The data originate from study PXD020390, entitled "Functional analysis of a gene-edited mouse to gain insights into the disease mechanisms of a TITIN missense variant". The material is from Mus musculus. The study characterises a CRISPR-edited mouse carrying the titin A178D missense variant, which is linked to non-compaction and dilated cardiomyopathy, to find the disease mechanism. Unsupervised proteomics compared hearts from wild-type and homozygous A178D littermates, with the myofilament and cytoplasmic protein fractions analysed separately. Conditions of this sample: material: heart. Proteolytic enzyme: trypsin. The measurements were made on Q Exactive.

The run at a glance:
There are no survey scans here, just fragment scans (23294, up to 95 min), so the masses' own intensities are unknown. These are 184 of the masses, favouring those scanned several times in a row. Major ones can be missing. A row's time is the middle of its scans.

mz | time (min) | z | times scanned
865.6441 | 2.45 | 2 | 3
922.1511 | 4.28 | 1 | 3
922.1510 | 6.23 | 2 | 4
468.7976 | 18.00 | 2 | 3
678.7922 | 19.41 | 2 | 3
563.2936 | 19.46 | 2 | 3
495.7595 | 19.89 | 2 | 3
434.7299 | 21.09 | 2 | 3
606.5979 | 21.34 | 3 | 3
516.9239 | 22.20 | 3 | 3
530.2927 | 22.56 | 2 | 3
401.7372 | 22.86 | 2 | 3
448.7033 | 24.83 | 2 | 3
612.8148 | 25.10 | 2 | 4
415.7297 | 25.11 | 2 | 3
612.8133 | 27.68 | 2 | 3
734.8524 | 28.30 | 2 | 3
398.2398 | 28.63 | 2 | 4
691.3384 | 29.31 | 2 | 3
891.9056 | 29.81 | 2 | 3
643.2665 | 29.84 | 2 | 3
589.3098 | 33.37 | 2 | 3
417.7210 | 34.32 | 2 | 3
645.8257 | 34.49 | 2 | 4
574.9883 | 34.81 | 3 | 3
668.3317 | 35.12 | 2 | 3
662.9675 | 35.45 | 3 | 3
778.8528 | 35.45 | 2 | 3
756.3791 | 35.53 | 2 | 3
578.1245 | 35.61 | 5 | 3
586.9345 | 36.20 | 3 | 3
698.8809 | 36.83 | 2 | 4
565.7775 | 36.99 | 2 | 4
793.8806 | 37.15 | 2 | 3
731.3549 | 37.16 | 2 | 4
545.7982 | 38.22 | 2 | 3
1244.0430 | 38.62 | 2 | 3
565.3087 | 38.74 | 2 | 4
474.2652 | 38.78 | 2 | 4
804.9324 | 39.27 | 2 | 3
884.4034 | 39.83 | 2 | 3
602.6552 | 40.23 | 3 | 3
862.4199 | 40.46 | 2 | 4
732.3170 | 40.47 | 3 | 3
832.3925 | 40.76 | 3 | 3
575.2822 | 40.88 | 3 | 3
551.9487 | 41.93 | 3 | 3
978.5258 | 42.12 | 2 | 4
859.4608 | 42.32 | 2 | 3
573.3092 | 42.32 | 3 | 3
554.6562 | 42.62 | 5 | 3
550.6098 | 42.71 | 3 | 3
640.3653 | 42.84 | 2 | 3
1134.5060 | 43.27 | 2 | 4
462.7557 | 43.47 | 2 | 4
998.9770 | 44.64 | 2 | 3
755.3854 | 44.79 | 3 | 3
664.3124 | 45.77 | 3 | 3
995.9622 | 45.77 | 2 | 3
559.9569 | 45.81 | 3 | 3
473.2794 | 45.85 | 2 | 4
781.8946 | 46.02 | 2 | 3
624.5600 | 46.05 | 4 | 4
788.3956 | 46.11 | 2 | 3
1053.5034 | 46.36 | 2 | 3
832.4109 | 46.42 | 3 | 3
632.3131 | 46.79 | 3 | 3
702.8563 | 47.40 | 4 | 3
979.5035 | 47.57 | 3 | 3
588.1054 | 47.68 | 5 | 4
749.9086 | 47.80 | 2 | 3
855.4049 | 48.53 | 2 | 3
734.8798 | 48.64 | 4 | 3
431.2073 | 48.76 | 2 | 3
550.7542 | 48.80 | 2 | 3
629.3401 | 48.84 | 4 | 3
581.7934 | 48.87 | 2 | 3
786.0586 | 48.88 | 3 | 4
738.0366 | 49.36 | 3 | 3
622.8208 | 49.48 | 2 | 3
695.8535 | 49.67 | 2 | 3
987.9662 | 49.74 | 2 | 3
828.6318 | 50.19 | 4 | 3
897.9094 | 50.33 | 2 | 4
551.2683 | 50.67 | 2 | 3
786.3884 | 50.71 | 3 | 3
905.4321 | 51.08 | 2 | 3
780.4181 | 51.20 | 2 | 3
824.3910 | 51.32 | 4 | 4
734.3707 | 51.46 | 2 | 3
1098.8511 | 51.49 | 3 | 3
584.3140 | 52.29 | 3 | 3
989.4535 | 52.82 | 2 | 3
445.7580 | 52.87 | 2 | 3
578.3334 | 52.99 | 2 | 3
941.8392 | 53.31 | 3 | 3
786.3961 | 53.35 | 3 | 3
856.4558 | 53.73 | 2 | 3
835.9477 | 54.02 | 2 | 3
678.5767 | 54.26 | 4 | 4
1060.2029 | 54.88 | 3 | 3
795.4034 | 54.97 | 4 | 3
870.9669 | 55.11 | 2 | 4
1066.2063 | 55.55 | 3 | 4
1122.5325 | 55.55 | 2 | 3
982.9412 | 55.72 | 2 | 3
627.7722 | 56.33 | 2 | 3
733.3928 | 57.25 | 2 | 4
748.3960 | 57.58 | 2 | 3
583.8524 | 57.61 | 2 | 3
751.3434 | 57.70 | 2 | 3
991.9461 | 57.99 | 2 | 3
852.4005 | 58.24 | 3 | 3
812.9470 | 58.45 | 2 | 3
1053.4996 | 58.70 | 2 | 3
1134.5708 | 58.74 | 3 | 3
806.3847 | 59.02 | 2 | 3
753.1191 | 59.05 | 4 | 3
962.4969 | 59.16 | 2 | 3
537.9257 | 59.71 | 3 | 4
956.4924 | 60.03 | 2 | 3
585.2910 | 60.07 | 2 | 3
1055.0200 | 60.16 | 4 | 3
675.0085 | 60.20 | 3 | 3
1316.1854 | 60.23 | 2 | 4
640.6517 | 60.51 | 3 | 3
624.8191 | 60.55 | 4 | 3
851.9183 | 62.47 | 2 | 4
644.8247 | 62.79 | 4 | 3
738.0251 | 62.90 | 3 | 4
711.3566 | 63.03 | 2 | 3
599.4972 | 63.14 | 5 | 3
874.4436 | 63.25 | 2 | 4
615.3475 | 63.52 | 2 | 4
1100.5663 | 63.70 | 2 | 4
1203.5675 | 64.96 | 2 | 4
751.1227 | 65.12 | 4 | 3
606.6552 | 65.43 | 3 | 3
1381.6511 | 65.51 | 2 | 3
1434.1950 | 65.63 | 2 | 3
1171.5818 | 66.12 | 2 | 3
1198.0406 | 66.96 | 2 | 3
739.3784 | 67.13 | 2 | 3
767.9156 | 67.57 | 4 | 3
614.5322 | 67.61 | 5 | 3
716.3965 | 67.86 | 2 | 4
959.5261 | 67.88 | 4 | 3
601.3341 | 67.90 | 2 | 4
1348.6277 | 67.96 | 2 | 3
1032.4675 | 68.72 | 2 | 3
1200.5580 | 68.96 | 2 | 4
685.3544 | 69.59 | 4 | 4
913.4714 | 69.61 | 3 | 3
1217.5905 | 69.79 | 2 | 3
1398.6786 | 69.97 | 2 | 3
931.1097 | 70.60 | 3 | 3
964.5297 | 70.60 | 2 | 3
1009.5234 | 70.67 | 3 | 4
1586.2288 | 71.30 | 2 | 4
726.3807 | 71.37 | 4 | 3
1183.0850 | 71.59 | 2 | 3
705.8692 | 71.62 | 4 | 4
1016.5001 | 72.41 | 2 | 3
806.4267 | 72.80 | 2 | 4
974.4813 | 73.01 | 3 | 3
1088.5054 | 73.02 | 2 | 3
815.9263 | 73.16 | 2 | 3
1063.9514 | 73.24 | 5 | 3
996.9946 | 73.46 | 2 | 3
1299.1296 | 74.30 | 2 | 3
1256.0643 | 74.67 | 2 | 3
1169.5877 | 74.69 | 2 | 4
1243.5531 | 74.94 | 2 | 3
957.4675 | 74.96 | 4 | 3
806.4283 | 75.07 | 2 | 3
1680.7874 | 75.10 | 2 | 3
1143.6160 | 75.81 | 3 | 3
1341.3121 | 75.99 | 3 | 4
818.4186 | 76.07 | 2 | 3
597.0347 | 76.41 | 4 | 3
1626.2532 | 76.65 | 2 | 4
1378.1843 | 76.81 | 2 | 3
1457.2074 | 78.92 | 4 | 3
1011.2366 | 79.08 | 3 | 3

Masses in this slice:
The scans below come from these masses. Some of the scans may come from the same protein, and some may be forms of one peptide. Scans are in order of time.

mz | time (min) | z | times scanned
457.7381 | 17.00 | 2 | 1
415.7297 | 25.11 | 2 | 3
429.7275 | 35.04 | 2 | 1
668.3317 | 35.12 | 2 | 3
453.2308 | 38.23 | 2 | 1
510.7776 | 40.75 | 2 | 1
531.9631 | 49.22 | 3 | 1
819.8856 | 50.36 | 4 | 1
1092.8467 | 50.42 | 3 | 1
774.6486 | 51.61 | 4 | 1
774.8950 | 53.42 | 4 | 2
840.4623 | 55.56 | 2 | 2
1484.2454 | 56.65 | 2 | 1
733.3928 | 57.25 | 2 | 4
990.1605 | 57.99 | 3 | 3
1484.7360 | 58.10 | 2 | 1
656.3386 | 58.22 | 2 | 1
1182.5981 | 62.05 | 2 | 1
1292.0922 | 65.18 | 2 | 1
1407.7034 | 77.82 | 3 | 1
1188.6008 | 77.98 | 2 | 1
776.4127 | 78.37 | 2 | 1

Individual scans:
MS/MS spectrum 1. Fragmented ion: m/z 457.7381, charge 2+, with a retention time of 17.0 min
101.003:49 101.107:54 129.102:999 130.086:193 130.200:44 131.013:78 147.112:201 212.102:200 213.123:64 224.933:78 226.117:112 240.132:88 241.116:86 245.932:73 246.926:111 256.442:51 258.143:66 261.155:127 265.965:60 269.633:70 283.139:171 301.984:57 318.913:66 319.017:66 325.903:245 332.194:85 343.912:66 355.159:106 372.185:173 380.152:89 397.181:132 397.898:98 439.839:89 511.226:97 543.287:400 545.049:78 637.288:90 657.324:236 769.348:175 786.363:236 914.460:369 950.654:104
Peak identities: 147.112 y1 +K | 261.155 y2 +N | 332.194 y3 +A | 543.287 y5 +PN | 657.324 y6 +N | 786.363 y7 +E | 258.143 b2 +KE | 372.185 b3 +N | 129.102 y1-H2O | 130.086 y1-NH3 | 769.348 y7-NH3 | 240.132 b2-H2O | 241.116 b2-NH3 | 355.159 b3-NH3 | 226.117 b4-H2O^2 | 283.139 b5-H2O^2 | 637.288 b6-NH3 | 101.107 a1 | 914.460 prec | 212.102 int(NP) | 397.181 int(NPNA)
Likeliest peptide: KENPNANK
Probability correct: 0.99
Protein: Myosin-6 (Myh6, Q02566)

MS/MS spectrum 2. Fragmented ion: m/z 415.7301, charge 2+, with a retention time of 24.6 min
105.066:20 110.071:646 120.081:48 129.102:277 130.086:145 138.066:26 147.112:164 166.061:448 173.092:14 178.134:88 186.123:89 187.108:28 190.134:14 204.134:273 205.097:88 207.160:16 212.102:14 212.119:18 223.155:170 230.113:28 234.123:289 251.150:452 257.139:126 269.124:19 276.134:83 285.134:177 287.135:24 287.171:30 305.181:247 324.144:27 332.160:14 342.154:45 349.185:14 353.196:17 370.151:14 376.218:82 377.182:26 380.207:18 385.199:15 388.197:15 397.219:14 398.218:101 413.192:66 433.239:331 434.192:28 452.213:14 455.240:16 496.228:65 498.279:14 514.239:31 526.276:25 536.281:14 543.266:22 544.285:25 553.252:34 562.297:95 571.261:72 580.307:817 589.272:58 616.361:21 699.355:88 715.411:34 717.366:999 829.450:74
Peak identities: 147.112 y1 +K | 204.134 y2 +G | 305.181 y3 +T | 376.218 y4 +A | 433.239 y5 +G | 580.307 y6 +F | 717.366 y7 +H | 251.150 b2 +IH | 398.218 b3 +F | 455.240 b4 +G | 526.276 b5 +A | 129.102 y1-H2O | 130.086 y1-NH3 | 186.123 y2-H2O | 187.108 y2-NH3 | 287.171 y3-H2O | 562.297 y6-H2O | 699.355 y7-H2O | 380.207 b3-H2O | 223.155 a2 | 498.279 a5 | 173.092 int(AT) | 205.097 int(FG) | 212.102 int(GAT-H2O) | 230.113 int(GAT) | 257.139 int(HF-CO) | 276.134 int(FGA) | 285.134 int(HF) | 287.135 int(GATG) | 342.154 int(HFG) | 377.182 int(FGAT) | 413.192 int(HFGA) | 110.071 imm(H) | 120.081 imm(F)
Likeliest peptide: IHFGATGK
Probability correct: 0.99
Protein: Myosin-6 (Myh6, Q02566) (or a close relative)

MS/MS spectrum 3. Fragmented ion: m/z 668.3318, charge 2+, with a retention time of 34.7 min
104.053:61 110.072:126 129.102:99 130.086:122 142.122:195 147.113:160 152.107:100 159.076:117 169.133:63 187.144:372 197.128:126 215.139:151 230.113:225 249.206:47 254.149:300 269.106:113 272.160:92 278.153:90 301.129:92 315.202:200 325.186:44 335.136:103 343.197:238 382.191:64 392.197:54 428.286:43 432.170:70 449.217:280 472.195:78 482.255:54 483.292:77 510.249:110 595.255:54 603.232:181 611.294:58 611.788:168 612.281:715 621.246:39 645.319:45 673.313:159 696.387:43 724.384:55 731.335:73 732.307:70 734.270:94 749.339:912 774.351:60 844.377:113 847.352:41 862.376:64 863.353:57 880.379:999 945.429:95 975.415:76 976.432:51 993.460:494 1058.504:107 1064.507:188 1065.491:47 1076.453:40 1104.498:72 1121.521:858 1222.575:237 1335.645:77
Peak identities: 147.113 y1 +K | 278.153 y2 +M | 392.197 y3 +N | 449.217 y4 +G | 612.281 y5 +Y | 749.339 y6 +H | 880.379 y7 +M | 993.460 y8 +I | 1064.507 y9 +A | 1121.521 y10 +G | 1222.575 y11 +T | 611.788 y11^2 | 215.139 b2 +LT | 272.160 b3 +G | 343.197 b4 +A | 724.384 b7 +IMH | 1058.504 b10 +YGN | 129.102 y1-H2O | 130.086 y1-NH3 | 595.255 y5-NH3 | 732.307 y6-NH3 | 863.353 y7-NH3 | 976.432 y8-NH3 | 1104.498 y10-NH3 | 197.128 b2-H2O | 254.149 b3-H2O | 325.186 b4-H2O | 187.144 a2 | 315.202 a4 | 696.387 a7 | 1335.645 prec | 159.076 int(TG) | 230.113 int(TGA) | 269.106 int(MH) | 301.129 int(HY) | 335.136 int(YGN) | 382.191 int(IMH) | 432.170 int(MHY) | 472.195 int(HYGN) | 104.053 imm(M) | 110.072 imm(H)
Likeliest peptide: LTGAIMHYGNMK
Probability correct: 0.99
Protein: Myosin-6 (Myh6, Q02566)

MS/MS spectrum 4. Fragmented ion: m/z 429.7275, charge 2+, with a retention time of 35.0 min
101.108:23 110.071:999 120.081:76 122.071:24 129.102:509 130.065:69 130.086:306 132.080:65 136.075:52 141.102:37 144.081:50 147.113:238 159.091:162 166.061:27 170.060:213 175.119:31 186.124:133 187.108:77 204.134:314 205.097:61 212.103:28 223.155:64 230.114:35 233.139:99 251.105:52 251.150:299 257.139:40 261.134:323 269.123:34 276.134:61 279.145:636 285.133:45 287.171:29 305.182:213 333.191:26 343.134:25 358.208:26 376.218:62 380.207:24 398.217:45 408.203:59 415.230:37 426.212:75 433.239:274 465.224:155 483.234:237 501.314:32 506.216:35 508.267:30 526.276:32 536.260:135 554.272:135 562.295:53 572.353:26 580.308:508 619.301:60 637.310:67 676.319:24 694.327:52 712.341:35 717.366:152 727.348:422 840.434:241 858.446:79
Against scan 2, this peptide measures about 27.99 Da heavier. Shared peaks include that scan's y1, y2, y3, y4, y5, y6 and y7. Shifted by that mass: scan 2's b2 to 279.145, b3 to 426.212, b4 to 483.234, b5 to 554.272.
Peak identities: 147.113 y1 +K | 204.134 y2 +G | 305.182 y3 +T | 376.218 y4 +A | 433.239 y5 +G | 580.308 y6 +F | 717.366 y7 +H | 279.145 b2 +(+27.99)-IH | 426.212 b3 +F | 483.234 b4 +G | 554.272 b5 +A | 712.341 b7 +TG | 129.102 y1-H2O | 130.086 y1-NH3 | 186.124 y2-H2O | 187.108 y2-NH3 | 287.171 y3-H2O | 358.208 y4-H2O | 415.230 y5-H2O | 562.295 y6-H2O | 261.134 b2-H2O | 408.203 b3-H2O | 465.224 b4-H2O | 536.260 b5-H2O | 637.310 b6-H2O | 694.327 b7-H2O | 251.150 a2 | 398.217 a3 | 526.276 a5 | 858.446 prec | 205.097 int(FG) | 212.103 int(GAT-H2O) | 230.114 int(GAT) | 257.139 int(HF-CO) | 276.134 int(FGA) | 285.133 int(HF) | 101.108 imm(K) | 110.071 imm(H) | 120.081 imm(F)
Likeliest peptide: (+27.99)-IHFGATGK
Probability correct: 0.90
Protein: Myosin-6 (Myh6, Q02566) (or a close relative)

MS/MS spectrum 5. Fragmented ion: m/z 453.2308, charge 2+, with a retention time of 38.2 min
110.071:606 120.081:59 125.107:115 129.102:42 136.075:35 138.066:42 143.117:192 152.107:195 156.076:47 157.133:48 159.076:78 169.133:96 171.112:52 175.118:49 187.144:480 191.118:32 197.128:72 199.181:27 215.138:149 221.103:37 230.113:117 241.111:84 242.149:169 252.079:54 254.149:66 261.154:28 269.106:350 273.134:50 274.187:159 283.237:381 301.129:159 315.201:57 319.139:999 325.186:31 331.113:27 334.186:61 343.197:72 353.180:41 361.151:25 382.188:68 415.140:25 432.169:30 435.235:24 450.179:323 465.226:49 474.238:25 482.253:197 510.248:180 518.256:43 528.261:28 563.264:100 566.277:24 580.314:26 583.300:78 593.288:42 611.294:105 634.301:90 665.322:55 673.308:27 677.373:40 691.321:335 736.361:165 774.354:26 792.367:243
Against scan 3, this peptide measures about 430.20 Da lighter. Shared peaks include scan 3's b2 and b4. Shifted by that mass: scan 3's y6 to 319.139 (y2 here), y7 to 450.179 (y3 here), y8 to 563.264 (y4 here), y9 to 634.301 (y5 here), y10 to 691.321 (y6 here).
Peak identities: 319.139 y2 +HY | 450.179 y3 +M | 563.264 y4 +I | 634.301 y5 +A | 691.321 y6 +G | 792.367 y7 +T | 215.138 b2 +LT | 343.197 b4 +GA | 301.129 y2-H2O | 432.169 y3-H2O | 774.354 y7-H2O | 197.128 b2-H2O | 254.149 b3-H2O | 325.186 b4-H2O | 187.144 a2 | 315.201 a4 | 159.076 int(TG) | 230.113 int(TGA) | 241.111 int(MH-CO) | 242.149 int(GAI) | 269.106 int(MH) | 382.188 int(IMH) | 110.071 imm(H) | 136.075 imm(Y)
Likeliest peptide: LTGAIMHY
Probability correct: 0.99
Protein: Myosin-6 (Myh6, Q02566)

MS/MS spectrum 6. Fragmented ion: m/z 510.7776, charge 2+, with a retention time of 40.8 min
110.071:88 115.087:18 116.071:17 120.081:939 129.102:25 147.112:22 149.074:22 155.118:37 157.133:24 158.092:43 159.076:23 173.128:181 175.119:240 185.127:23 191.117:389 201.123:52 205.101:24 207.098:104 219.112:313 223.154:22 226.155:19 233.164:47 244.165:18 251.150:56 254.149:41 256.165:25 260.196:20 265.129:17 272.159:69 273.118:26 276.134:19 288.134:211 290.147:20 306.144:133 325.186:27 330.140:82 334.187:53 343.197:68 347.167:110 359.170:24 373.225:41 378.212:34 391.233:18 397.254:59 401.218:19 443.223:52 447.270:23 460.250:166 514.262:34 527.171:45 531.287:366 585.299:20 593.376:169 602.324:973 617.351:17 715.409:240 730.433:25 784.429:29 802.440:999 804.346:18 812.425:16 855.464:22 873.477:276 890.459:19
Peak identities: 175.119 y1 +R | 290.147 y2 +D | 347.167 y3 +G | 460.250 y4 +I | 531.287 y5 +A | 602.324 y6 +A | 715.409 y7 +I | 802.440 y8 +S | 873.477 y9 +A | 219.112 b2 +FA | 306.144 b3 +S | 158.092 y1-NH3 | 273.118 y2-NH3 | 330.140 y3-NH3 | 443.223 y4-NH3 | 514.262 y5-NH3 | 585.299 y6-NH3 | 784.429 y8-H2O | 855.464 y9-H2O | 288.134 b3-H2O | 401.218 b4-H2O | 191.117 a2 | 157.133 int(IA-CO) | 159.076 int(AS) | 173.128 int(SI-CO) | 185.127 int(IA) | 201.123 int(SI) | 254.149 int(ASI-H2O) | 256.165 int(IAA) | 272.159 int(ASI) | 343.197 int(ASIA) | 120.081 imm(F)
Likeliest peptide: FASIAAIGDR
Probability correct: 0.99
Protein: Myosin-6 (Myh6, Q02566)

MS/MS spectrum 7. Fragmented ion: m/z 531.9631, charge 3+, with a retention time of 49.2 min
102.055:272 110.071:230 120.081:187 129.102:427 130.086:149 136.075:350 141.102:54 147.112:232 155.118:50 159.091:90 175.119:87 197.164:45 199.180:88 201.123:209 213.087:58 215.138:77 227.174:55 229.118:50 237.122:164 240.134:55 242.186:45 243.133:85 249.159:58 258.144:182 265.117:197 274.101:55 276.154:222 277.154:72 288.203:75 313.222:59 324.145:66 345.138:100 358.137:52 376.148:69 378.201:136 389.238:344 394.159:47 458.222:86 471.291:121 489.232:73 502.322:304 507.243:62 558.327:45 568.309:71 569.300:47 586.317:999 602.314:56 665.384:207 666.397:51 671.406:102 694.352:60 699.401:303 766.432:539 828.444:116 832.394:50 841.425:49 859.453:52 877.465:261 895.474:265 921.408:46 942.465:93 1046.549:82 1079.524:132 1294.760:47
Peak identities: 147.112 y1 +K | 276.154 y2 +E | 389.238 y3 +L | 502.322 y4 +L | 665.384 y5 +Y | 766.432 y6 +T | 895.474 y7 +E | 242.186 b2 +KL | 313.222 b3 +A | 471.291 b5 +SA | 586.317 b6 +D | 699.401 b7 +I | 828.444 b8 +E | 129.102 y1-H2O | 130.086 y1-NH3 | 258.144 y2-H2O | 877.465 y7-H2O | 568.309 b6-H2O | 558.327 a6 | 671.406 a7 | 199.180 int(LL-CO) | 201.123 int(DI-CO) | 215.138 int(IE-CO) | 227.174 int(LL) | 229.118 int(DI) | 237.122 int(TY-CO) | 243.133 int(IE) | 249.159 int(YL-CO) | 265.117 int(TY) | 274.101 int(SAD) | 277.154 int(YL) | 345.138 int(ASAD) | 376.148 int(ETY-H2O) | 378.201 int(TYL) | 394.159 int(ETY) | 507.243 int(IETY) | 102.055 imm(E) | 136.075 imm(Y)
Likeliest peptide: KLASADIETYLLEK
Probability correct: 0.99
Protein: Myosin-6 (Myh6, Q02566) (or a close relative)

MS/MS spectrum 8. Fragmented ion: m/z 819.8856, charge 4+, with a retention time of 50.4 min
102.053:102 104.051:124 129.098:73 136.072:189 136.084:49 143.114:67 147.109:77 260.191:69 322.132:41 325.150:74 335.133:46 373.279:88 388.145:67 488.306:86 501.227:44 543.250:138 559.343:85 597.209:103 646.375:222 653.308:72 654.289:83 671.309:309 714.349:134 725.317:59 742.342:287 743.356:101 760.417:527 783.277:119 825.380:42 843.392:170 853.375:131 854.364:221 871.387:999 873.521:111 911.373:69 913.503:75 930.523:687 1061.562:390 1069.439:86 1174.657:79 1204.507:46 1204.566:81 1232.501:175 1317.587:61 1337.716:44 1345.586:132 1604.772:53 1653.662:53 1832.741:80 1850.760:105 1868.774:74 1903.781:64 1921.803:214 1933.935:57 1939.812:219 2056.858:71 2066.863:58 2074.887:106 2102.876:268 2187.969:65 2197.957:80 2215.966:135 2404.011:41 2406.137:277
Peak identities: 373.279 y3 +LLK | 488.306 y4 +D | 559.343 y5 +A | 646.375 y6 +S | 760.417 y7 +N | 930.523 y9 +GL | 1061.562 y10 +M | 1337.716 y12 +YL | 2406.137 y23 | 543.250 b4 | 671.309 b5 +Q | 742.342 b6 +A | 871.387 b7 +E | 1653.662 b15 | 1868.774 b17 +KS | 1939.812 b18 +A | 2102.876 b19 +Y | 2215.966 b20 +L | 2404.011 b22 +MG | 913.503 y9-NH3 | 725.317 b6-NH3 | 853.375 b7-H2O | 854.364 b7-NH3 | 1850.760 b17-H2O | 1921.803 b18-H2O | 2197.957 b20-H2O | 714.349 a6 | 843.392 a7 | 2074.887 a19 | 2187.969 a20 | 388.145 int(NSAD) | 597.209 int(PD(-18.01)GTED) | 102.053 imm(E) | 104.051 imm(M)
Likeliest peptide: QREEQAEPD(-18.01)GTEDADKSAYLMGLNSADLLK
Probability correct: 0.25
Alternative assignments: QREEQAEPDGTED(-18.01)ADKSAYLMGLNSADLLK (0.25); QREEQAEPDGTEDAD(-18.01)KSAYLMGLNSADLLK (0.25); QREEQAEPDGTE(-18.01)DADKSAYLMGLNSADLLK (0.05); something unlisted (0.20)
The peaks do not settle the modification site.
Protein: Myosin-6 (Myh6, Q02566), if the peptide is right

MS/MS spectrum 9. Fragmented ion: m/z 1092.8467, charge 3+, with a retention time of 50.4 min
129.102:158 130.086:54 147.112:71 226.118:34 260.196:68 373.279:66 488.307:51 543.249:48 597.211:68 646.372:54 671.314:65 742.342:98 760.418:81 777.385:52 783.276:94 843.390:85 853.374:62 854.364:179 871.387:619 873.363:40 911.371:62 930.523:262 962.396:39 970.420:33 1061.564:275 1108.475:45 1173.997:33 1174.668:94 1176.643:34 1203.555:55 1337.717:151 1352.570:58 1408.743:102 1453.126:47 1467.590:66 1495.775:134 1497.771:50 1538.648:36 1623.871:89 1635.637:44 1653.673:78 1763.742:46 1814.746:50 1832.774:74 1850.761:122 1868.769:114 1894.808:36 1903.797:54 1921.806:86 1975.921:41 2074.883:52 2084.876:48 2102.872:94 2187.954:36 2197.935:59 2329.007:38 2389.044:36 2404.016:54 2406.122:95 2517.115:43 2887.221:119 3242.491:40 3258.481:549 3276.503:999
Peak identities: 147.112 y1 +K | 260.196 y2 +L | 373.279 y3 +L | 488.307 y4 +D | 646.372 y6 +SA | 760.418 y7 +N | 930.523 y9 +GL | 1061.564 y10 +M | 1174.668 y11 +L | 1337.717 y12 +Y | 1408.743 y13 +A | 1495.775 y14 +S | 1623.871 y15 +K | 2406.122 y23 | 1203.555 y23^2 | 543.249 b4 | 671.314 b5 +Q | 742.342 b6 +A | 871.387 b7 +E | 1352.570 b12 | 1467.590 b13 +D | 1538.648 b14 +A | 1653.673 b15 +D | 1868.769 b17 +KS | 970.420 b18^2 +A | 2102.872 b19 +Y | 1108.475 b20^2 +L | 1173.997 b21^2 +M | 2404.016 b22 +G | 2517.115 b23 +L | 129.102 y1-H2O | 130.086 y1-NH3 | 853.374 b7-H2O | 854.364 b7-NH3 | 1635.637 b15-H2O | 1763.742 b16-H2O | 1850.761 b17-H2O | 1921.806 b18-H2O | 2084.876 b19-H2O | 2197.935 b20-H2O | 2329.007 b21-H2O | 2887.221 b27-NH3 | 843.390 a7 | 2074.883 a19 | 3276.503 prec | 597.211 int(PD(-18.01)GTED)
Likeliest peptide: QREEQAEPD(-18.01)GTEDADKSAYLMGLNSADLLK
Probability correct: 0.45
Alternative assignments: QREEQAEPDGTED(-18.01)ADKSAYLMGLNSADLLK (0.20); QREEQAEPDGTE(-18.01)DADKSAYLMGLNSADLLK (0.15); something unlisted (0.20)
The peaks do not settle the modification site.
Protein: Myosin-6 (Myh6, Q02566), if the peptide is right

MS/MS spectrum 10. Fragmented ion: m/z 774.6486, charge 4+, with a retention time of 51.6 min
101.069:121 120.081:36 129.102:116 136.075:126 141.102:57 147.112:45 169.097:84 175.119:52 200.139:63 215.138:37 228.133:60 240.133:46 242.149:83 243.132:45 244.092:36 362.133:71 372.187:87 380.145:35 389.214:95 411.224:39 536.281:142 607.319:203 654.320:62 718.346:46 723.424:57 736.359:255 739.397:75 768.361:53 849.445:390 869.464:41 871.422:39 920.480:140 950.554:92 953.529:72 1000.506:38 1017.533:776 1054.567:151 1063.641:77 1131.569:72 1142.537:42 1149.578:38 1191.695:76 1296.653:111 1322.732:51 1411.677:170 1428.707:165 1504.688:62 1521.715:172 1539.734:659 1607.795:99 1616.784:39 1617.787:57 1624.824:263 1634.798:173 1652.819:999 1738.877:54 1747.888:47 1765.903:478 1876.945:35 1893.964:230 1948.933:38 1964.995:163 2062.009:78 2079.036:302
Peak identities: 147.112 y1 +K | 389.214 y4 +GNA | 536.281 y5 +F | 607.319 y6 +A | 736.359 y7 +E | 849.445 y8 +L | 920.480 y9 +A | 1017.533 y10 +P | 1131.569 y11 +N | 372.187 b3 +KEN | 654.320 b6 +PNA | 768.361 b7 +N | 1296.653 b12 | 1411.677 b13 +D | 1539.734 b14 +Q | 1652.819 b15 +I | 1765.903 b16 +I | 1893.964 b17 +Q | 1964.995 b18 +A | 2079.036 b19 +N | 129.102 y1-H2O | 200.139 y2-H2O | 718.346 y7-H2O | 1000.506 y10-NH3 | 240.133 b2-H2O | 1521.715 b14-H2O | 1634.798 b15-H2O | 1747.888 b16-H2O | 1876.945 b17-NH3 | 2062.009 b19-NH3 | 1624.824 a15 | 141.102 int(PA-CO) | 169.097 int(PA) | 215.138 int(TL) | 242.149 int(QI) | 243.132 int(LE) | 244.092 int(EN) | 411.224 int(PALE) | 101.069 imm(Q) | 120.081 imm(F)
Likeliest peptide: KENPNANKGTLEDQIIQANPALEAFGNAK
Probability correct: 0.99
Protein: Myosin-6 (Myh6, Q02566)

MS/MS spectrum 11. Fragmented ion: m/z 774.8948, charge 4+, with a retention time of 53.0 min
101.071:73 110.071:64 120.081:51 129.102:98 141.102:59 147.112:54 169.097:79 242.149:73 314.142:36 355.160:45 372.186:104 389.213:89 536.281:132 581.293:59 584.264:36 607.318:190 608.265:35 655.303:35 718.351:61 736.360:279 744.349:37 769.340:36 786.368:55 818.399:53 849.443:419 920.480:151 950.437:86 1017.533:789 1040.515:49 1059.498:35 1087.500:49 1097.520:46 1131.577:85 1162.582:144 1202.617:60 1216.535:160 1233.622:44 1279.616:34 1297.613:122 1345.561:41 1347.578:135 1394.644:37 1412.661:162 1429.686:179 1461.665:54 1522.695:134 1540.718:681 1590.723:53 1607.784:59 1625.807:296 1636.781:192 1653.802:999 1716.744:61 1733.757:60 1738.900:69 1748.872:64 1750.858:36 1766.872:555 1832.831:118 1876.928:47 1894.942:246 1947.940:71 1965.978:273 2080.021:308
Against scan 10, this peptide measures about 0.98 Da heavier. The peaks in common include that scan's y4, y5, y6, y7, y8, y9, y10 and y11. Shifted by that mass: that scan's b6 to 655.303, b7 to 769.340, b13 to 1412.661, b14 to 1540.718, b15 to 1653.802.
Peak identities: 147.112 y1 +K | 389.213 y4 +GNA | 536.281 y5 +F | 607.318 y6 +A | 736.360 y7 +E | 849.443 y8 +L | 920.480 y9 +A | 1017.533 y10 +P | 1131.577 y11 +N | 1202.617 y12 +A | 372.186 b3 +KEN | 584.264 b5 +PN(+0.98) | 655.303 b6 +A | 769.340 b7 +N | 1412.661 b13 | 1540.718 b14 +Q | 1653.802 b15 +I | 1766.872 b16 +I | 1894.942 b17 +Q | 1965.978 b18 +A | 2080.021 b19 +N | 1040.515 b19^2 | 129.102 y1-H2O | 718.351 y7-H2O | 355.160 b3-NH3 | 1279.616 b12-H2O | 1394.644 b13-H2O | 1522.695 b14-H2O | 1636.781 b15-NH3 | 818.399 b15-H2O^2 | 1748.872 b16-H2O | 1876.928 b17-H2O | 1625.807 a15 | 1738.900 a16 | 141.102 int(PA-CO) | 169.097 int(PA) | 242.149 int(QI) | 314.142 int(QAN) | 101.071 imm(Q) | 120.081 imm(F)
Likeliest peptide: KENPN(+0.98)ANKGTLEDQIIQANPALEAFGNAK
Probability correct: 0.75
Alternative assignments: KEN(+0.98)PNANKGTLEDQIIQANPALEAFGNAK (0.20)
The peaks do not settle the modification site.
Protein: Myosin-6 (Myh6, Q02566)

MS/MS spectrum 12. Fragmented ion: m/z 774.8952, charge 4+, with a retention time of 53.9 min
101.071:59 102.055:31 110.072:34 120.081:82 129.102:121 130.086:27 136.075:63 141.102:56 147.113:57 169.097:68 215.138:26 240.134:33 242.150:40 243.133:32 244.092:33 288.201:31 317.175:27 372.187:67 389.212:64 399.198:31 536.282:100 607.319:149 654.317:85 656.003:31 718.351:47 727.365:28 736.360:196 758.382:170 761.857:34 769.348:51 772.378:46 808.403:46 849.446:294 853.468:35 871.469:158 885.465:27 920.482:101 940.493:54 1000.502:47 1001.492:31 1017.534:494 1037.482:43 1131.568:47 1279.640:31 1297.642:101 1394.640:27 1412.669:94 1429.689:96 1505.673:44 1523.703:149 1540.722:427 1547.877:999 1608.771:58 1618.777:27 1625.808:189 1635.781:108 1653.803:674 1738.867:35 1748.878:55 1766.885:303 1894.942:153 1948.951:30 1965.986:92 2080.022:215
Compared with scan 10, this peptide measures about 0.99 Da heavier. Shared peaks include scan 10's y4, y5, y6, y7, y8, y9, y10 and y11. Shifted by that mass: that scan's b7 to 769.348, b12 to 1297.642, b13 to 1412.669, b14 to 1540.722, b15 to 1653.803.
Peak identities: 147.113 y1 +K | 389.212 y4 +GNA | 536.282 y5 +F | 607.319 y6 +A | 736.360 y7 +E | 849.446 y8 +L | 920.482 y9 +A | 1017.534 y10 +P | 1131.568 y11 +N | 372.187 b3 +KEN | 654.317 b6 +PNA | 769.348 b7 +N(+0.98) | 1297.642 b12 | 1412.669 b13 +D | 1540.722 b14 +Q | 1653.803 b15 +I | 1766.885 b16 +I | 1894.942 b17 +Q | 1965.986 b18 +A | 656.003 b18^3 | 2080.022 b19 +N | 129.102 y1-H2O | 130.086 y1-NH3 | 718.351 y7-H2O | 1000.502 y10-NH3 | 240.134 b2-H2O | 1394.640 b13-H2O | 1523.703 b14-NH3 | 761.857 b14-H2O^2 | 1635.781 b15-H2O | 1748.878 b16-H2O | 1948.951 b18-NH3 | 1625.808 a15 | 141.102 int(PA-CO) | 169.097 int(PA) | 215.138 int(TL) | 242.150 int(QI) | 243.133 int(LE) | 244.092 int(EN) | 101.071 imm(Q) | 102.055 imm(E) | 120.081 imm(F)
Likeliest peptide: KENPNAN(+0.98)KGTLEDQIIQANPALEAFGNAK
Probability correct: 0.90
Alternative assignments: KENPN(+0.98)ANKGTLEDQIIQANPALEAFGNAK (0.05)
The peaks do not settle the modification site.
Protein: Myosin-6 (Myh6, Q02566)

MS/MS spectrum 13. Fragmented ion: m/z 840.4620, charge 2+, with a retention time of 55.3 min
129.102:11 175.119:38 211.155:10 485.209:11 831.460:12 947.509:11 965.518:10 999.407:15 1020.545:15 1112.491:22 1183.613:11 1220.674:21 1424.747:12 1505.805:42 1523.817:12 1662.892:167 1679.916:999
Peak identities: 175.119 y1 +R | 1020.545 y10 | 1183.613 y11 +Y | 1424.747 y13 +IQ | 1523.817 y14 +V | 965.518 b8 | 1220.674 b11 +IAA | 1505.805 b14 +IGD | 947.509 b8-H2O | 831.460 prec-H2O^2 | 1679.916 prec
Likeliest peptide: RVIQYFASIAAIGDR
Probability correct: 0.90
Protein: Myosin-6 (Myh6, Q02566)

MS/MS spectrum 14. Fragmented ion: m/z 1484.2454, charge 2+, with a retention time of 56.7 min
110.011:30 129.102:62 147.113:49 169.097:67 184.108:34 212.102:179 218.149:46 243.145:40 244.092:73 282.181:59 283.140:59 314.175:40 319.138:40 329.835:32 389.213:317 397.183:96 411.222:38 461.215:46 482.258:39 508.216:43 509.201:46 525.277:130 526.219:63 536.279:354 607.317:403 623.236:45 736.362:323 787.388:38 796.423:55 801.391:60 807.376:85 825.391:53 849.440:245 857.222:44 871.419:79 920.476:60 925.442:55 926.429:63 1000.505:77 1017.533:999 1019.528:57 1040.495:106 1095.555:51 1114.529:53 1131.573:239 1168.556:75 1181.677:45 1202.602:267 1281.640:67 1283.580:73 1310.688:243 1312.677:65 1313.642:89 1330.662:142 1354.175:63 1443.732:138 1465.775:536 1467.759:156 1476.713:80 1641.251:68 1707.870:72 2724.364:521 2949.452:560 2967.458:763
Relative to scan 10, this peptide measures about 128.09 Da lighter. The peaks in common include scan 10's y4, y5, y6, y7, y8, y9, y10 and y11. Shifted by that mass: that scan's b3 to 244.092 (b2 here), b6 to 526.219 (b5 here), b12 to 1168.556 (b11 here), b13 to 1283.580 (b12 here).
Peak identities: 147.113 y1 +K | 218.149 y2 +A | 389.213 y4 +GN | 536.279 y5 +F | 607.317 y6 +A | 736.362 y7 +E | 849.440 y8 +L | 920.476 y9 +A | 1017.533 y10 +P | 1131.573 y11 +N | 1202.602 y12 +A | 1330.662 y13 +Q | 1443.732 y14 +I | 2724.364 y26 | 244.092 b2 +EN | 526.219 b5 +PNA | 825.391 b8 +NKG | 926.429 b9 +T | 1168.556 b11 +LE | 1283.580 b12 +D | 129.102 y1-H2O | 1000.505 y10-NH3 | 1312.677 y13-H2O | 1313.642 y13-NH3 | 1354.175 y26-NH3^2 | 508.216 b5-H2O | 509.201 b5-NH3 | 623.236 b6-NH3 | 807.376 b8-H2O | 1281.640 b24-NH3^2 | 2967.458 prec | 169.097 int(PA) | 184.108 int(NP-CO) | 212.102 int(NP) | 243.145 int(NK) | 282.181 int(PAL) | 283.140 int(PNA) | 319.138 int(FGN) | 397.183 int(NPNA) | 411.222 int(PALE) | 482.258 int(PALEA) | 525.277 int(PNANK)
Likeliest peptide: ENPNANKGTLEDQIIQANPALEAFGNAK
Probability correct: 0.99
Protein: Myosin-6 (Myh6, Q02566)

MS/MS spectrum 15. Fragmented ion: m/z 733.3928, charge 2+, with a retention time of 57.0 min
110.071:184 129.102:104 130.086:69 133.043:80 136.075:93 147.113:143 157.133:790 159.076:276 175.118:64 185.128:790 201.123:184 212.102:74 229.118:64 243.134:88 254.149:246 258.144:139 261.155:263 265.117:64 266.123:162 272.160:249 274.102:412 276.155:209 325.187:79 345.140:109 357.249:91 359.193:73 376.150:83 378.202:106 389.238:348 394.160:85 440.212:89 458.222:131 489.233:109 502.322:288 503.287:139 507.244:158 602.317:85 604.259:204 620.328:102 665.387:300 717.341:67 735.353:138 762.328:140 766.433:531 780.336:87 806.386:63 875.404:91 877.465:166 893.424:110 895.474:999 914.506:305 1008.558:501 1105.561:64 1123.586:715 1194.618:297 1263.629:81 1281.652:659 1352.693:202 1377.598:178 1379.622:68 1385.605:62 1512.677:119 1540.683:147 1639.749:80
Relative to scan 7, the neutral mass is about 128.10 Da lighter. Recurring here: that scan's y1, y2, y3, y4, y5, y6 and y7. Moved by the same mass: scan 7's b3 to 185.128 (b2 here), b6 to 458.222 (b5 here).
Peak identities: 147.113 y1 +K | 276.155 y2 +E | 389.238 y3 +L | 502.322 y4 +L | 665.387 y5 +Y | 766.433 y6 +T | 895.474 y7 +E | 1008.558 y8 +I | 1123.586 y9 +D | 1194.618 y10 +A | 1281.652 y11 +S | 1352.693 y12 +A | 185.128 b2 +LA | 272.160 b3 +S | 458.222 b5 +AD | 129.102 y1-H2O | 130.086 y1-NH3 | 258.144 y2-H2O | 877.465 y7-H2O | 254.149 b3-H2O | 325.187 b4-H2O | 440.212 b5-H2O | 157.133 a2 | 159.076 int(AS) | 201.123 int(DI-CO) | 229.118 int(DI) | 243.134 int(IE) | 265.117 int(TY) | 274.102 int(SAD) | 345.140 int(ASAD) | 376.150 int(ETY-H2O) | 378.202 int(TYL) | 394.160 int(ETY) | 507.244 int(IETY) | 136.075 imm(Y)
Likeliest peptide: LASADIETYLLEK
Probability correct: 0.99
Protein: Myosin-6 (Myh6, Q02566) (or a close relative)

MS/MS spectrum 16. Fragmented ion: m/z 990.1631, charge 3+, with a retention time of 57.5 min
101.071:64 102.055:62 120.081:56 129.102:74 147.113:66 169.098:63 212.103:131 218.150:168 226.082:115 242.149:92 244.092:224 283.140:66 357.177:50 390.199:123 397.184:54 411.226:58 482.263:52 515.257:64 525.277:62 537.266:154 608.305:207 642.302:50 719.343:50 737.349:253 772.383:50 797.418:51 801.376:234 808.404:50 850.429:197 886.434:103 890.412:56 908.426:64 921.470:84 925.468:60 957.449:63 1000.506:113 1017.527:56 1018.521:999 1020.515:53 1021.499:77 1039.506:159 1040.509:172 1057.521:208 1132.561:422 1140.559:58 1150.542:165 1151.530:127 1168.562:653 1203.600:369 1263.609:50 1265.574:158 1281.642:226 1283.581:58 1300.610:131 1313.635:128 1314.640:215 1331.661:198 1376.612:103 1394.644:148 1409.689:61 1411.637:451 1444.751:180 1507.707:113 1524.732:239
Relative to scan 14, this peptide measures about 0.99 Da heavier. Shared peaks include that scan's b2, b11, b12, y1 and y2. Moved by the same mass: that scan's y4 to 390.199, y5 to 537.266, y6 to 608.305, y7 to 737.349, y8 to 850.429.
Peak identities: 147.113 y1 +K | 218.150 y2 +A | 390.199 y4 +GN(+0.98) | 537.266 y5 +F | 608.305 y6 +A | 737.349 y7 +E | 850.429 y8 +L | 921.470 y9 +A | 1018.521 y10 +P | 1132.561 y11 +N | 1203.600 y12 +A | 1331.661 y13 +Q | 1444.751 y14 +I | 244.092 b2 +EN | 1039.506 b10 | 1168.562 b11 +E | 1283.581 b12 +D | 642.302 b12^2 | 1411.637 b13 +Q | 1524.732 b14 +I | 129.102 y1-H2O | 719.343 y7-H2O | 1000.506 y10-H2O | 1313.635 y13-H2O | 1314.640 y13-NH3 | 226.082 b2-H2O | 908.426 b9-H2O | 1021.499 b10-H2O | 1150.542 b11-H2O | 1151.530 b11-NH3 | 1265.574 b12-H2O | 1507.707 b14-NH3 | 1281.642 b24-NH3^2 | 102.055 a1 | 1140.559 a11 | 169.098 int(PA) | 212.103 int(NP) | 242.149 int(QI) | 283.140 int(PNA) | 357.177 int(DQI) | 397.184 int(NPNA) | 411.226 int(PALE) | 482.263 int(PALEA) | 525.277 int(PNANK) | 101.071 imm(Q) | 120.081 imm(F) | 1040.509 b10 M+1
Likeliest peptide: ENPNANKGTLEDQIIQANPALEAFGN(+0.98)AK
Probability correct: 0.98
Protein: Myosin-6 (Myh6, Q02566)

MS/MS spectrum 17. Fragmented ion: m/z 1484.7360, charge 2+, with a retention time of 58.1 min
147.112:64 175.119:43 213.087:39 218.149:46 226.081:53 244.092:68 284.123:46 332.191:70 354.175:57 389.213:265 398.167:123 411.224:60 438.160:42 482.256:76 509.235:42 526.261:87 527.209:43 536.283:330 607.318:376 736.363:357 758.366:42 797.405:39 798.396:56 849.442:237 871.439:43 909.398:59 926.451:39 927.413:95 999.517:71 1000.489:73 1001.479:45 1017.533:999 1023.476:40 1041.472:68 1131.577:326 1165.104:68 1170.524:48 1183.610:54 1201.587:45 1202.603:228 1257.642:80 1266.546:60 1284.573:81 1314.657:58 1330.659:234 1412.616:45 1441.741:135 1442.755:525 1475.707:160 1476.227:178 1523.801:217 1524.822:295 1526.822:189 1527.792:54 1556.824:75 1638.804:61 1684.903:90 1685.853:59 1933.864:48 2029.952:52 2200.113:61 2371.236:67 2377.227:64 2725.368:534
Same neutral mass as scan 16, in a different charge state. A modification may sit on another residue here, which would move the fragments between the two sites. Shared peaks include that scan's b2, y1 and y2.
Peak identities: 147.112 y1 +K | 218.149 y2 +A | 332.191 y3 +N | 389.213 y4 +G | 536.283 y5 +F | 607.318 y6 +A | 736.363 y7 +E | 849.442 y8 +L | 1017.533 y10 +PA | 1131.577 y11 +N | 1202.603 y12 +A | 1330.659 y13 +Q | 1556.824 y15 +II | 1684.903 y16 +Q | 2200.113 y21 | 1314.657 y25^2 | 2725.368 y26 +P | 244.092 b2 +EN | 527.209 b5 +PN(+0.98)A | 927.413 b9 | 1284.573 b12 +LED | 1412.616 b13 +Q | 1638.804 b15 +II | 999.517 y10-H2O | 226.081 b2-H2O | 438.160 b4-H2O | 909.398 b9-H2O | 1023.476 b10-NH3 | 1266.546 b12-H2O | 1475.707 prec-H2O^2 | 1476.227 prec-NH3^2 | 213.087 int(PN(+0.98)) | 284.123 int(PN(+0.98)A) | 354.175 int(ANPA) | 398.167 int(NPN(+0.98)A) | 411.224 int(PALE) | 482.256 int(PALEA) | 526.261 int(PN(+0.98)ANK)
Likeliest peptide: ENPN(+0.98)ANKGTLEDQIIQANPALEAFGNAK
Probability correct: 0.85
Alternative assignments: ENPNAN(+0.98)KGTLEDQIIQANPALEAFGNAK (0.10)
The peaks do not settle the modification site.
Protein: Myosin-6 (Myh6, Q02566)

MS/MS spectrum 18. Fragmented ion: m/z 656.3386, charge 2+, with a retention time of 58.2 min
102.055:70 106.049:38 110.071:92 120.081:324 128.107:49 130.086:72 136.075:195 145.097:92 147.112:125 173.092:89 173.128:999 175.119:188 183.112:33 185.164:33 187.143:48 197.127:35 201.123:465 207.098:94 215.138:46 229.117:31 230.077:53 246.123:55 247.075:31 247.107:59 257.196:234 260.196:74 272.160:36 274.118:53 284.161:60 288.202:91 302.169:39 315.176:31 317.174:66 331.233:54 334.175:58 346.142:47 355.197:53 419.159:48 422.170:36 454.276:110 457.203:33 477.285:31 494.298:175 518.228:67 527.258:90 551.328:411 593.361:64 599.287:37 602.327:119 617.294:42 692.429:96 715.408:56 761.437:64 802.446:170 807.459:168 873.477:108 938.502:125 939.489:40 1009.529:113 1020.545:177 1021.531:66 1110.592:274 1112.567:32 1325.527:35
Relative to scan 6, this peptide measures about 291.12 Da heavier. Shared peaks include scan 6's y1, y6, y7, y8 and y9.
Peak identities: 175.119 y1 +R | 602.327 y6 | 715.408 y7 +I | 802.446 y8 +S | 873.477 y9 +A | 1020.545 y10 +F | 274.118 b2-H2O | 422.170 b3-NH3 | 272.160 int(ASI) | 120.081 imm(F) | 136.075 imm(Y)
Likeliest peptide: QYFASIAAIGDR
Probability correct: 0.99
Protein: Myosin-6 (Myh6, Q02566)

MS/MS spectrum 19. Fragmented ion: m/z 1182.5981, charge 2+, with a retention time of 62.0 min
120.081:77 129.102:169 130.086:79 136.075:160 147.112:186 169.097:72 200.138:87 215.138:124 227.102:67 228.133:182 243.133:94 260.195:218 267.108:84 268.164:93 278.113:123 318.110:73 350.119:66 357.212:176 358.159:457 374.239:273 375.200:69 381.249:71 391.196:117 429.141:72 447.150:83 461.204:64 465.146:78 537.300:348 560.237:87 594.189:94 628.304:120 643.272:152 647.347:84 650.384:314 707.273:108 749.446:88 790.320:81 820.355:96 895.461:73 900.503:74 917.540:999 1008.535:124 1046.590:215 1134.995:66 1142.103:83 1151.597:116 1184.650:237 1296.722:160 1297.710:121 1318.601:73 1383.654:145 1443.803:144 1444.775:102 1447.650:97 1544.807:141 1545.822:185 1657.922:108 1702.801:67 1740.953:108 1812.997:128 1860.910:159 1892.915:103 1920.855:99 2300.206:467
Peak identities: 147.112 y1 +K | 260.195 y2 +L | 374.239 y3 +N | 537.300 y4 +Y | 650.384 y5 +L | 749.446 y6 +V | 917.540 y8 +PA | 1046.590 y9 +E | 1296.722 y11 +LH | 1443.803 y12 +F | 1657.922 y14 +LT | 243.133 b2 +IE | 358.159 b3 +D | 560.237 b5 +MA | 707.273 b6 +M(+15.99) | 820.355 b7 +L | 1318.601 b11 | 1447.650 b12 +E | 129.102 y1-H2O | 130.086 y1-NH3 | 357.212 y3-NH3 | 1740.953 y15-CH4SO | 643.272 b6-CH4SO | 1383.654 b12-CH4SO | 215.138 a2 | 169.097 int(PA) | 200.138 int(NL-CO) | 227.102 int(EP) | 228.133 int(NL) | 267.108 int(HE) | 268.164 int(PAV) | 278.113 int(YN) | 318.110 int(DMA) | 350.119 int(MAM(+15.99)) | 381.249 int(PAVL) | 391.196 int(LYN) | 447.150 int(EDMA) | 465.146 int(DMAM(+15.99)) | 120.081 imm(F) | 136.075 imm(Y)
Likeliest peptide: IEDMAM(+15.99)LTFLHEPAVLYNLK
Probability correct: 0.98
Protein: Myosin-6 (Myh6, Q02566) (or a close relative)

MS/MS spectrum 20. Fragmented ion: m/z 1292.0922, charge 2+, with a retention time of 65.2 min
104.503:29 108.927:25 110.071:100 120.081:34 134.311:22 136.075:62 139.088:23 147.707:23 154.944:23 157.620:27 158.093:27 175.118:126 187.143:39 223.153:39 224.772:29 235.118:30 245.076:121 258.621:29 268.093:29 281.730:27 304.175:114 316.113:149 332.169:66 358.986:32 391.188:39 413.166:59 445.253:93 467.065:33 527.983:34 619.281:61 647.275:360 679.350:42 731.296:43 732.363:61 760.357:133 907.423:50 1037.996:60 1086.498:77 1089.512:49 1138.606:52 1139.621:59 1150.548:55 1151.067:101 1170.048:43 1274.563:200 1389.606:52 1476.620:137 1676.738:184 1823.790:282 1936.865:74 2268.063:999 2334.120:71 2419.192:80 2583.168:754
Peak identities: 175.118 y1 +R | 391.188 y3 +TD | 1089.512 y8 | 1274.563 y10 +NA | 1389.606 y11 +D | 1476.620 y12 +S | 1676.738 y14 +SI | 1823.790 y15 +F | 1936.865 y16 +I | 2268.063 y19 +PPH | 1170.048 y20^2 +A | 245.076 b2 +(+27.99)-SE | 316.113 b3 +A | 413.166 b4 +P | 647.275 b6 +PH | 760.357 b7 +I | 907.423 b8 +F | 158.093 y1-NH3 | 619.281 a6 | 732.363 a7 | 2583.168 prec | 235.118 int(PH) | 332.169 int(PPH) | 445.253 int(PPHI) | 679.350 int(PPHIFS) | 110.071 imm(H) | 120.081 imm(F) | 136.075 imm(Y)
Likeliest peptide: (+27.99)-SEAPPHIFSISDNAYQYMLTDR
Probability correct: 0.90
Protein: Myosin-6 (Myh6, Q02566) (or a close relative)

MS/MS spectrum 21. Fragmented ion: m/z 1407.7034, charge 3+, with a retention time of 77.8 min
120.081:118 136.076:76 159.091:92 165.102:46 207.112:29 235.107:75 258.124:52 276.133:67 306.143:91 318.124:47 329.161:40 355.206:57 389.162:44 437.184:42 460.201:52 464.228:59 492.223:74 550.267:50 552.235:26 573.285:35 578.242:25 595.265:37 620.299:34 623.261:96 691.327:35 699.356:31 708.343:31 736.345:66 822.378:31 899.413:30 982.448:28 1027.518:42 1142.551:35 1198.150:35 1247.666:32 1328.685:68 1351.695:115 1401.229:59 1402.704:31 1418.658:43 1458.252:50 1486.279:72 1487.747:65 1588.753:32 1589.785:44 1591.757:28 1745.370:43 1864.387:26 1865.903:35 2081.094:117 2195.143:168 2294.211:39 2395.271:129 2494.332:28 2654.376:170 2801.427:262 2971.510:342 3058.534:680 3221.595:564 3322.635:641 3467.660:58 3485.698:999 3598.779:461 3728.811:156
Peak identities: 1351.695 y12 | 2081.094 y17 | 2195.143 y18 +N | 2294.211 y19 +V | 2395.271 y20 +T | 1198.150 y20^2 | 2494.332 y21 +V | 1247.666 y21^2 | 2654.376 y22 +C(+57.02) | 2801.427 y23 +F | 1401.229 y23^2 | 2971.510 y25 +GL | 1486.279 y25^2 | 3058.534 y26 +S | 3221.595 y27 +Y | 3322.635 y28 +T | 3485.698 y29 +Y | 3598.779 y30 +I | 235.107 b2 +YA | 306.143 b3 +A | 492.223 b4 +W | 623.261 b5 +M | 736.345 b6 +I | 899.413 b7 +Y | 3467.660 y29-H2O | 982.448 b8-H2O | 207.112 a2 | 464.228 a4 | 595.265 a5 | 258.124 int(AW) | 318.124 int(WM) | 329.161 int(AAW) | 389.162 int(AWM) | 460.201 int(AAWM) | 120.081 imm(F) | 136.076 imm(Y) | 159.091 imm(W)
Likeliest peptide: YAAWMIYTYSGLFC(+57.02)VTVNPYK(+42.05)WLPVYNAEVVAAYR
Probability correct: 0.80
Alternative assignments: something unlisted (0.20)
Protein: Myosin-6 (Myh6, Q02566) (or a close relative), if the peptide is right

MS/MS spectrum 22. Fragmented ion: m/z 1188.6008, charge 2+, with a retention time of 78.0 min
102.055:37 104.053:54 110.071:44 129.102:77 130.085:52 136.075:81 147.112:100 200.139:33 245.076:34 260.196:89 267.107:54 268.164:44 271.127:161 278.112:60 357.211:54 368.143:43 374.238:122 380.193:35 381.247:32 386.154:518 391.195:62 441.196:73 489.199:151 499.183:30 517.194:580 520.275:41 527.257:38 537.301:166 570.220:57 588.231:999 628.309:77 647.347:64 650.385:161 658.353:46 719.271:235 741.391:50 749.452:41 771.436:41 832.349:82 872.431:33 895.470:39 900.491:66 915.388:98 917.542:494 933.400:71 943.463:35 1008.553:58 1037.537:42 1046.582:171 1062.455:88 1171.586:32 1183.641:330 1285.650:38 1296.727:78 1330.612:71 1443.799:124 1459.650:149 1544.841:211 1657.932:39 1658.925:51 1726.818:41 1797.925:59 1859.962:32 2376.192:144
Compared with scan 19, this peptide measures about 12.01 Da heavier. Shared peaks include scan 19's y4, y5, y6, y8, y9, y11, y12 and y14. Moved by the same mass: that scan's b6 to 719.271, b7 to 832.349, b11 to 1330.612, b12 to 1459.650.
Peak identities: 147.112 y1 +K | 260.196 y2 +L | 374.238 y3 +N | 537.301 y4 +Y | 650.385 y5 +L | 749.452 y6 +V | 917.542 y8 +PA | 1046.582 y9 +E | 1183.641 y10 +H | 1296.727 y11 +L | 1443.799 y12 +F | 1544.841 y13 +T | 1657.932 y14 +L | 271.127 b2 +(+27.99)-IE | 386.154 b3 +D | 517.194 b4 +M | 588.231 b5 +A | 719.271 b6 +M | 832.349 b7 +L | 933.400 b8 +T | 1330.612 b11 +FLH | 1459.650 b12 +E | 1726.818 b15 +PAV | 129.102 y1-H2O | 130.085 y1-NH3 | 357.211 y3-NH3 | 520.275 y4-NH3 | 368.143 b3-H2O | 499.183 b4-H2O | 570.220 b5-H2O | 915.388 b8-H2O | 1062.455 b9-H2O | 489.199 a4 | 2376.192 prec | 245.076 int(ED) | 267.107 int(HE) | 268.164 int(PAV) | 278.112 int(YN) | 380.193 int(LHE) | 381.247 int(PAVL) | 391.195 int(LYN) | 527.257 int(FLHE) | 658.353 int(PAVLYN) | 102.055 imm(E) | 104.053 imm(M) | 110.071 imm(H) | 136.075 imm(Y) | 1658.925 y14 M+1
Likeliest peptide: (+27.99)-IEDMAMLTFLHEPAVLYNLK
Probability correct: 0.90
Protein: Myosin-6 (Myh6, Q02566) (or a close relative)

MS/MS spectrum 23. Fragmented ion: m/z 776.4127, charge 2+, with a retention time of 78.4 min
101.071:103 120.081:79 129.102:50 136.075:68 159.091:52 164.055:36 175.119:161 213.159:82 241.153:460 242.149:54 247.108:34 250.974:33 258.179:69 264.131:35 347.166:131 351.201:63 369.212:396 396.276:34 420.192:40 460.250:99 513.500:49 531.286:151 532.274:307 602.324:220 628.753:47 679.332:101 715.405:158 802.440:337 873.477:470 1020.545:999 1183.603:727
Against scan 13, this peptide measures about 128.10 Da lighter. Shared peaks include scan 13's y1, y10 and y11.
Peak identities: 175.119 y1 +R | 347.166 y3 +GD | 460.250 y4 +I | 531.286 y5 +A | 602.324 y6 +A | 715.405 y7 +I | 802.440 y8 +S | 873.477 y9 +A | 1020.545 y10 +F | 1183.603 y11 +Y | 241.153 b2 +(+27.99)-VI | 369.212 b3 +Q | 532.274 b4 +Y | 351.201 b3-H2O | 213.159 a2 | 242.149 int(IQ) | 101.071 imm(Q) | 120.081 imm(F) | 136.075 imm(Y)
Likeliest peptide: (+27.99)-VIQYFASIAAIGDR
Probability correct: 0.85
Alternative assignments: something unlisted (0.15)
Protein: Myosin-6 (Myh6, Q02566)

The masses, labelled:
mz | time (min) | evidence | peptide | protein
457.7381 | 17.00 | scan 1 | KENPNANK | Myh6
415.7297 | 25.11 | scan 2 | IHFGATGK | Myh6 (or a close relative)
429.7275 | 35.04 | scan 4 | (+27.99)-IHFGATGK | Myh6 (or a close relative)
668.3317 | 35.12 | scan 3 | LTGAIMHYGNMK | Myh6
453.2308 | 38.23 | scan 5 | LTGAIMHY | Myh6
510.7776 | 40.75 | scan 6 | FASIAAIGDR | Myh6
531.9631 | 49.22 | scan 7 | KLASADIETYLLEK | Myh6 (or a close relative)
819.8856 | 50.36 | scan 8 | QREEQAEPD(-18.01)GTEDADKSAYLMGLNSADLLK (only a guess) | Myh6, if the peptide is right
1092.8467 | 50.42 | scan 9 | QREEQAEPD(-18.01)GTEDADKSAYLMGLNSADLLK (only a guess) | Myh6, if the peptide is right
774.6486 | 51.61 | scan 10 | KENPNANKGTLEDQIIQANPALEAFGNAK | Myh6
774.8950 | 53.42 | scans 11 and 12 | KENPNAN(+0.98)KGTLEDQIIQANPALEAFGNAK (site uncertain) | Myh6
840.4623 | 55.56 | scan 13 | RVIQYFASIAAIGDR | Myh6
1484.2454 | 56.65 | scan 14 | ENPNANKGTLEDQIIQANPALEAFGNAK | Myh6
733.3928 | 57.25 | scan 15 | LASADIETYLLEK | Myh6 (or a close relative)
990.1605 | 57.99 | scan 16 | ENPNANKGTLEDQIIQANPALEAFGN(+0.98)AK | Myh6
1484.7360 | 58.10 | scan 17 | ENPN(+0.98)ANKGTLEDQIIQANPALEAFGNAK (site uncertain) | Myh6
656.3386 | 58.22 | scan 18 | QYFASIAAIGDR | Myh6
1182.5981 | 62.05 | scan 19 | IEDMAM(+15.99)LTFLHEPAVLYNLK | Myh6 (or a close relative)
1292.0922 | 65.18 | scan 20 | (+27.99)-SEAPPHIFSISDNAYQYMLTDR | Myh6 (or a close relative)
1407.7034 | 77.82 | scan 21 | YAAWMIYTYSGLFC(+57.02)VTVNPYK(+42.05)WLPVYNAEVVAAYR (uncertain) | Myh6 (or a close relative), if the peptide is right
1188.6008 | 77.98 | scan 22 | (+27.99)-IEDMAMLTFLHEPAVLYNLK | Myh6 (or a close relative)
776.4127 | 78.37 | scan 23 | (+27.99)-VIQYFASIAAIGDR | Myh6

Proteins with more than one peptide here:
- Scans 1, 2, 3, 4, 5, 6, 7, 10, 11, 12, 13, 14, 15, 16, 17, 18, 19, 20, 22 and 23: 14 peptides of Myosin-6 (Myh6, Q02566). These scans cover residues 87-106, 148-169, 190-204, 207-235, 251-271 and 353-364 of its 1938 residues. 5 of the peptides could also come from a close relative. Scans 8, 9 and 21 may belong here too.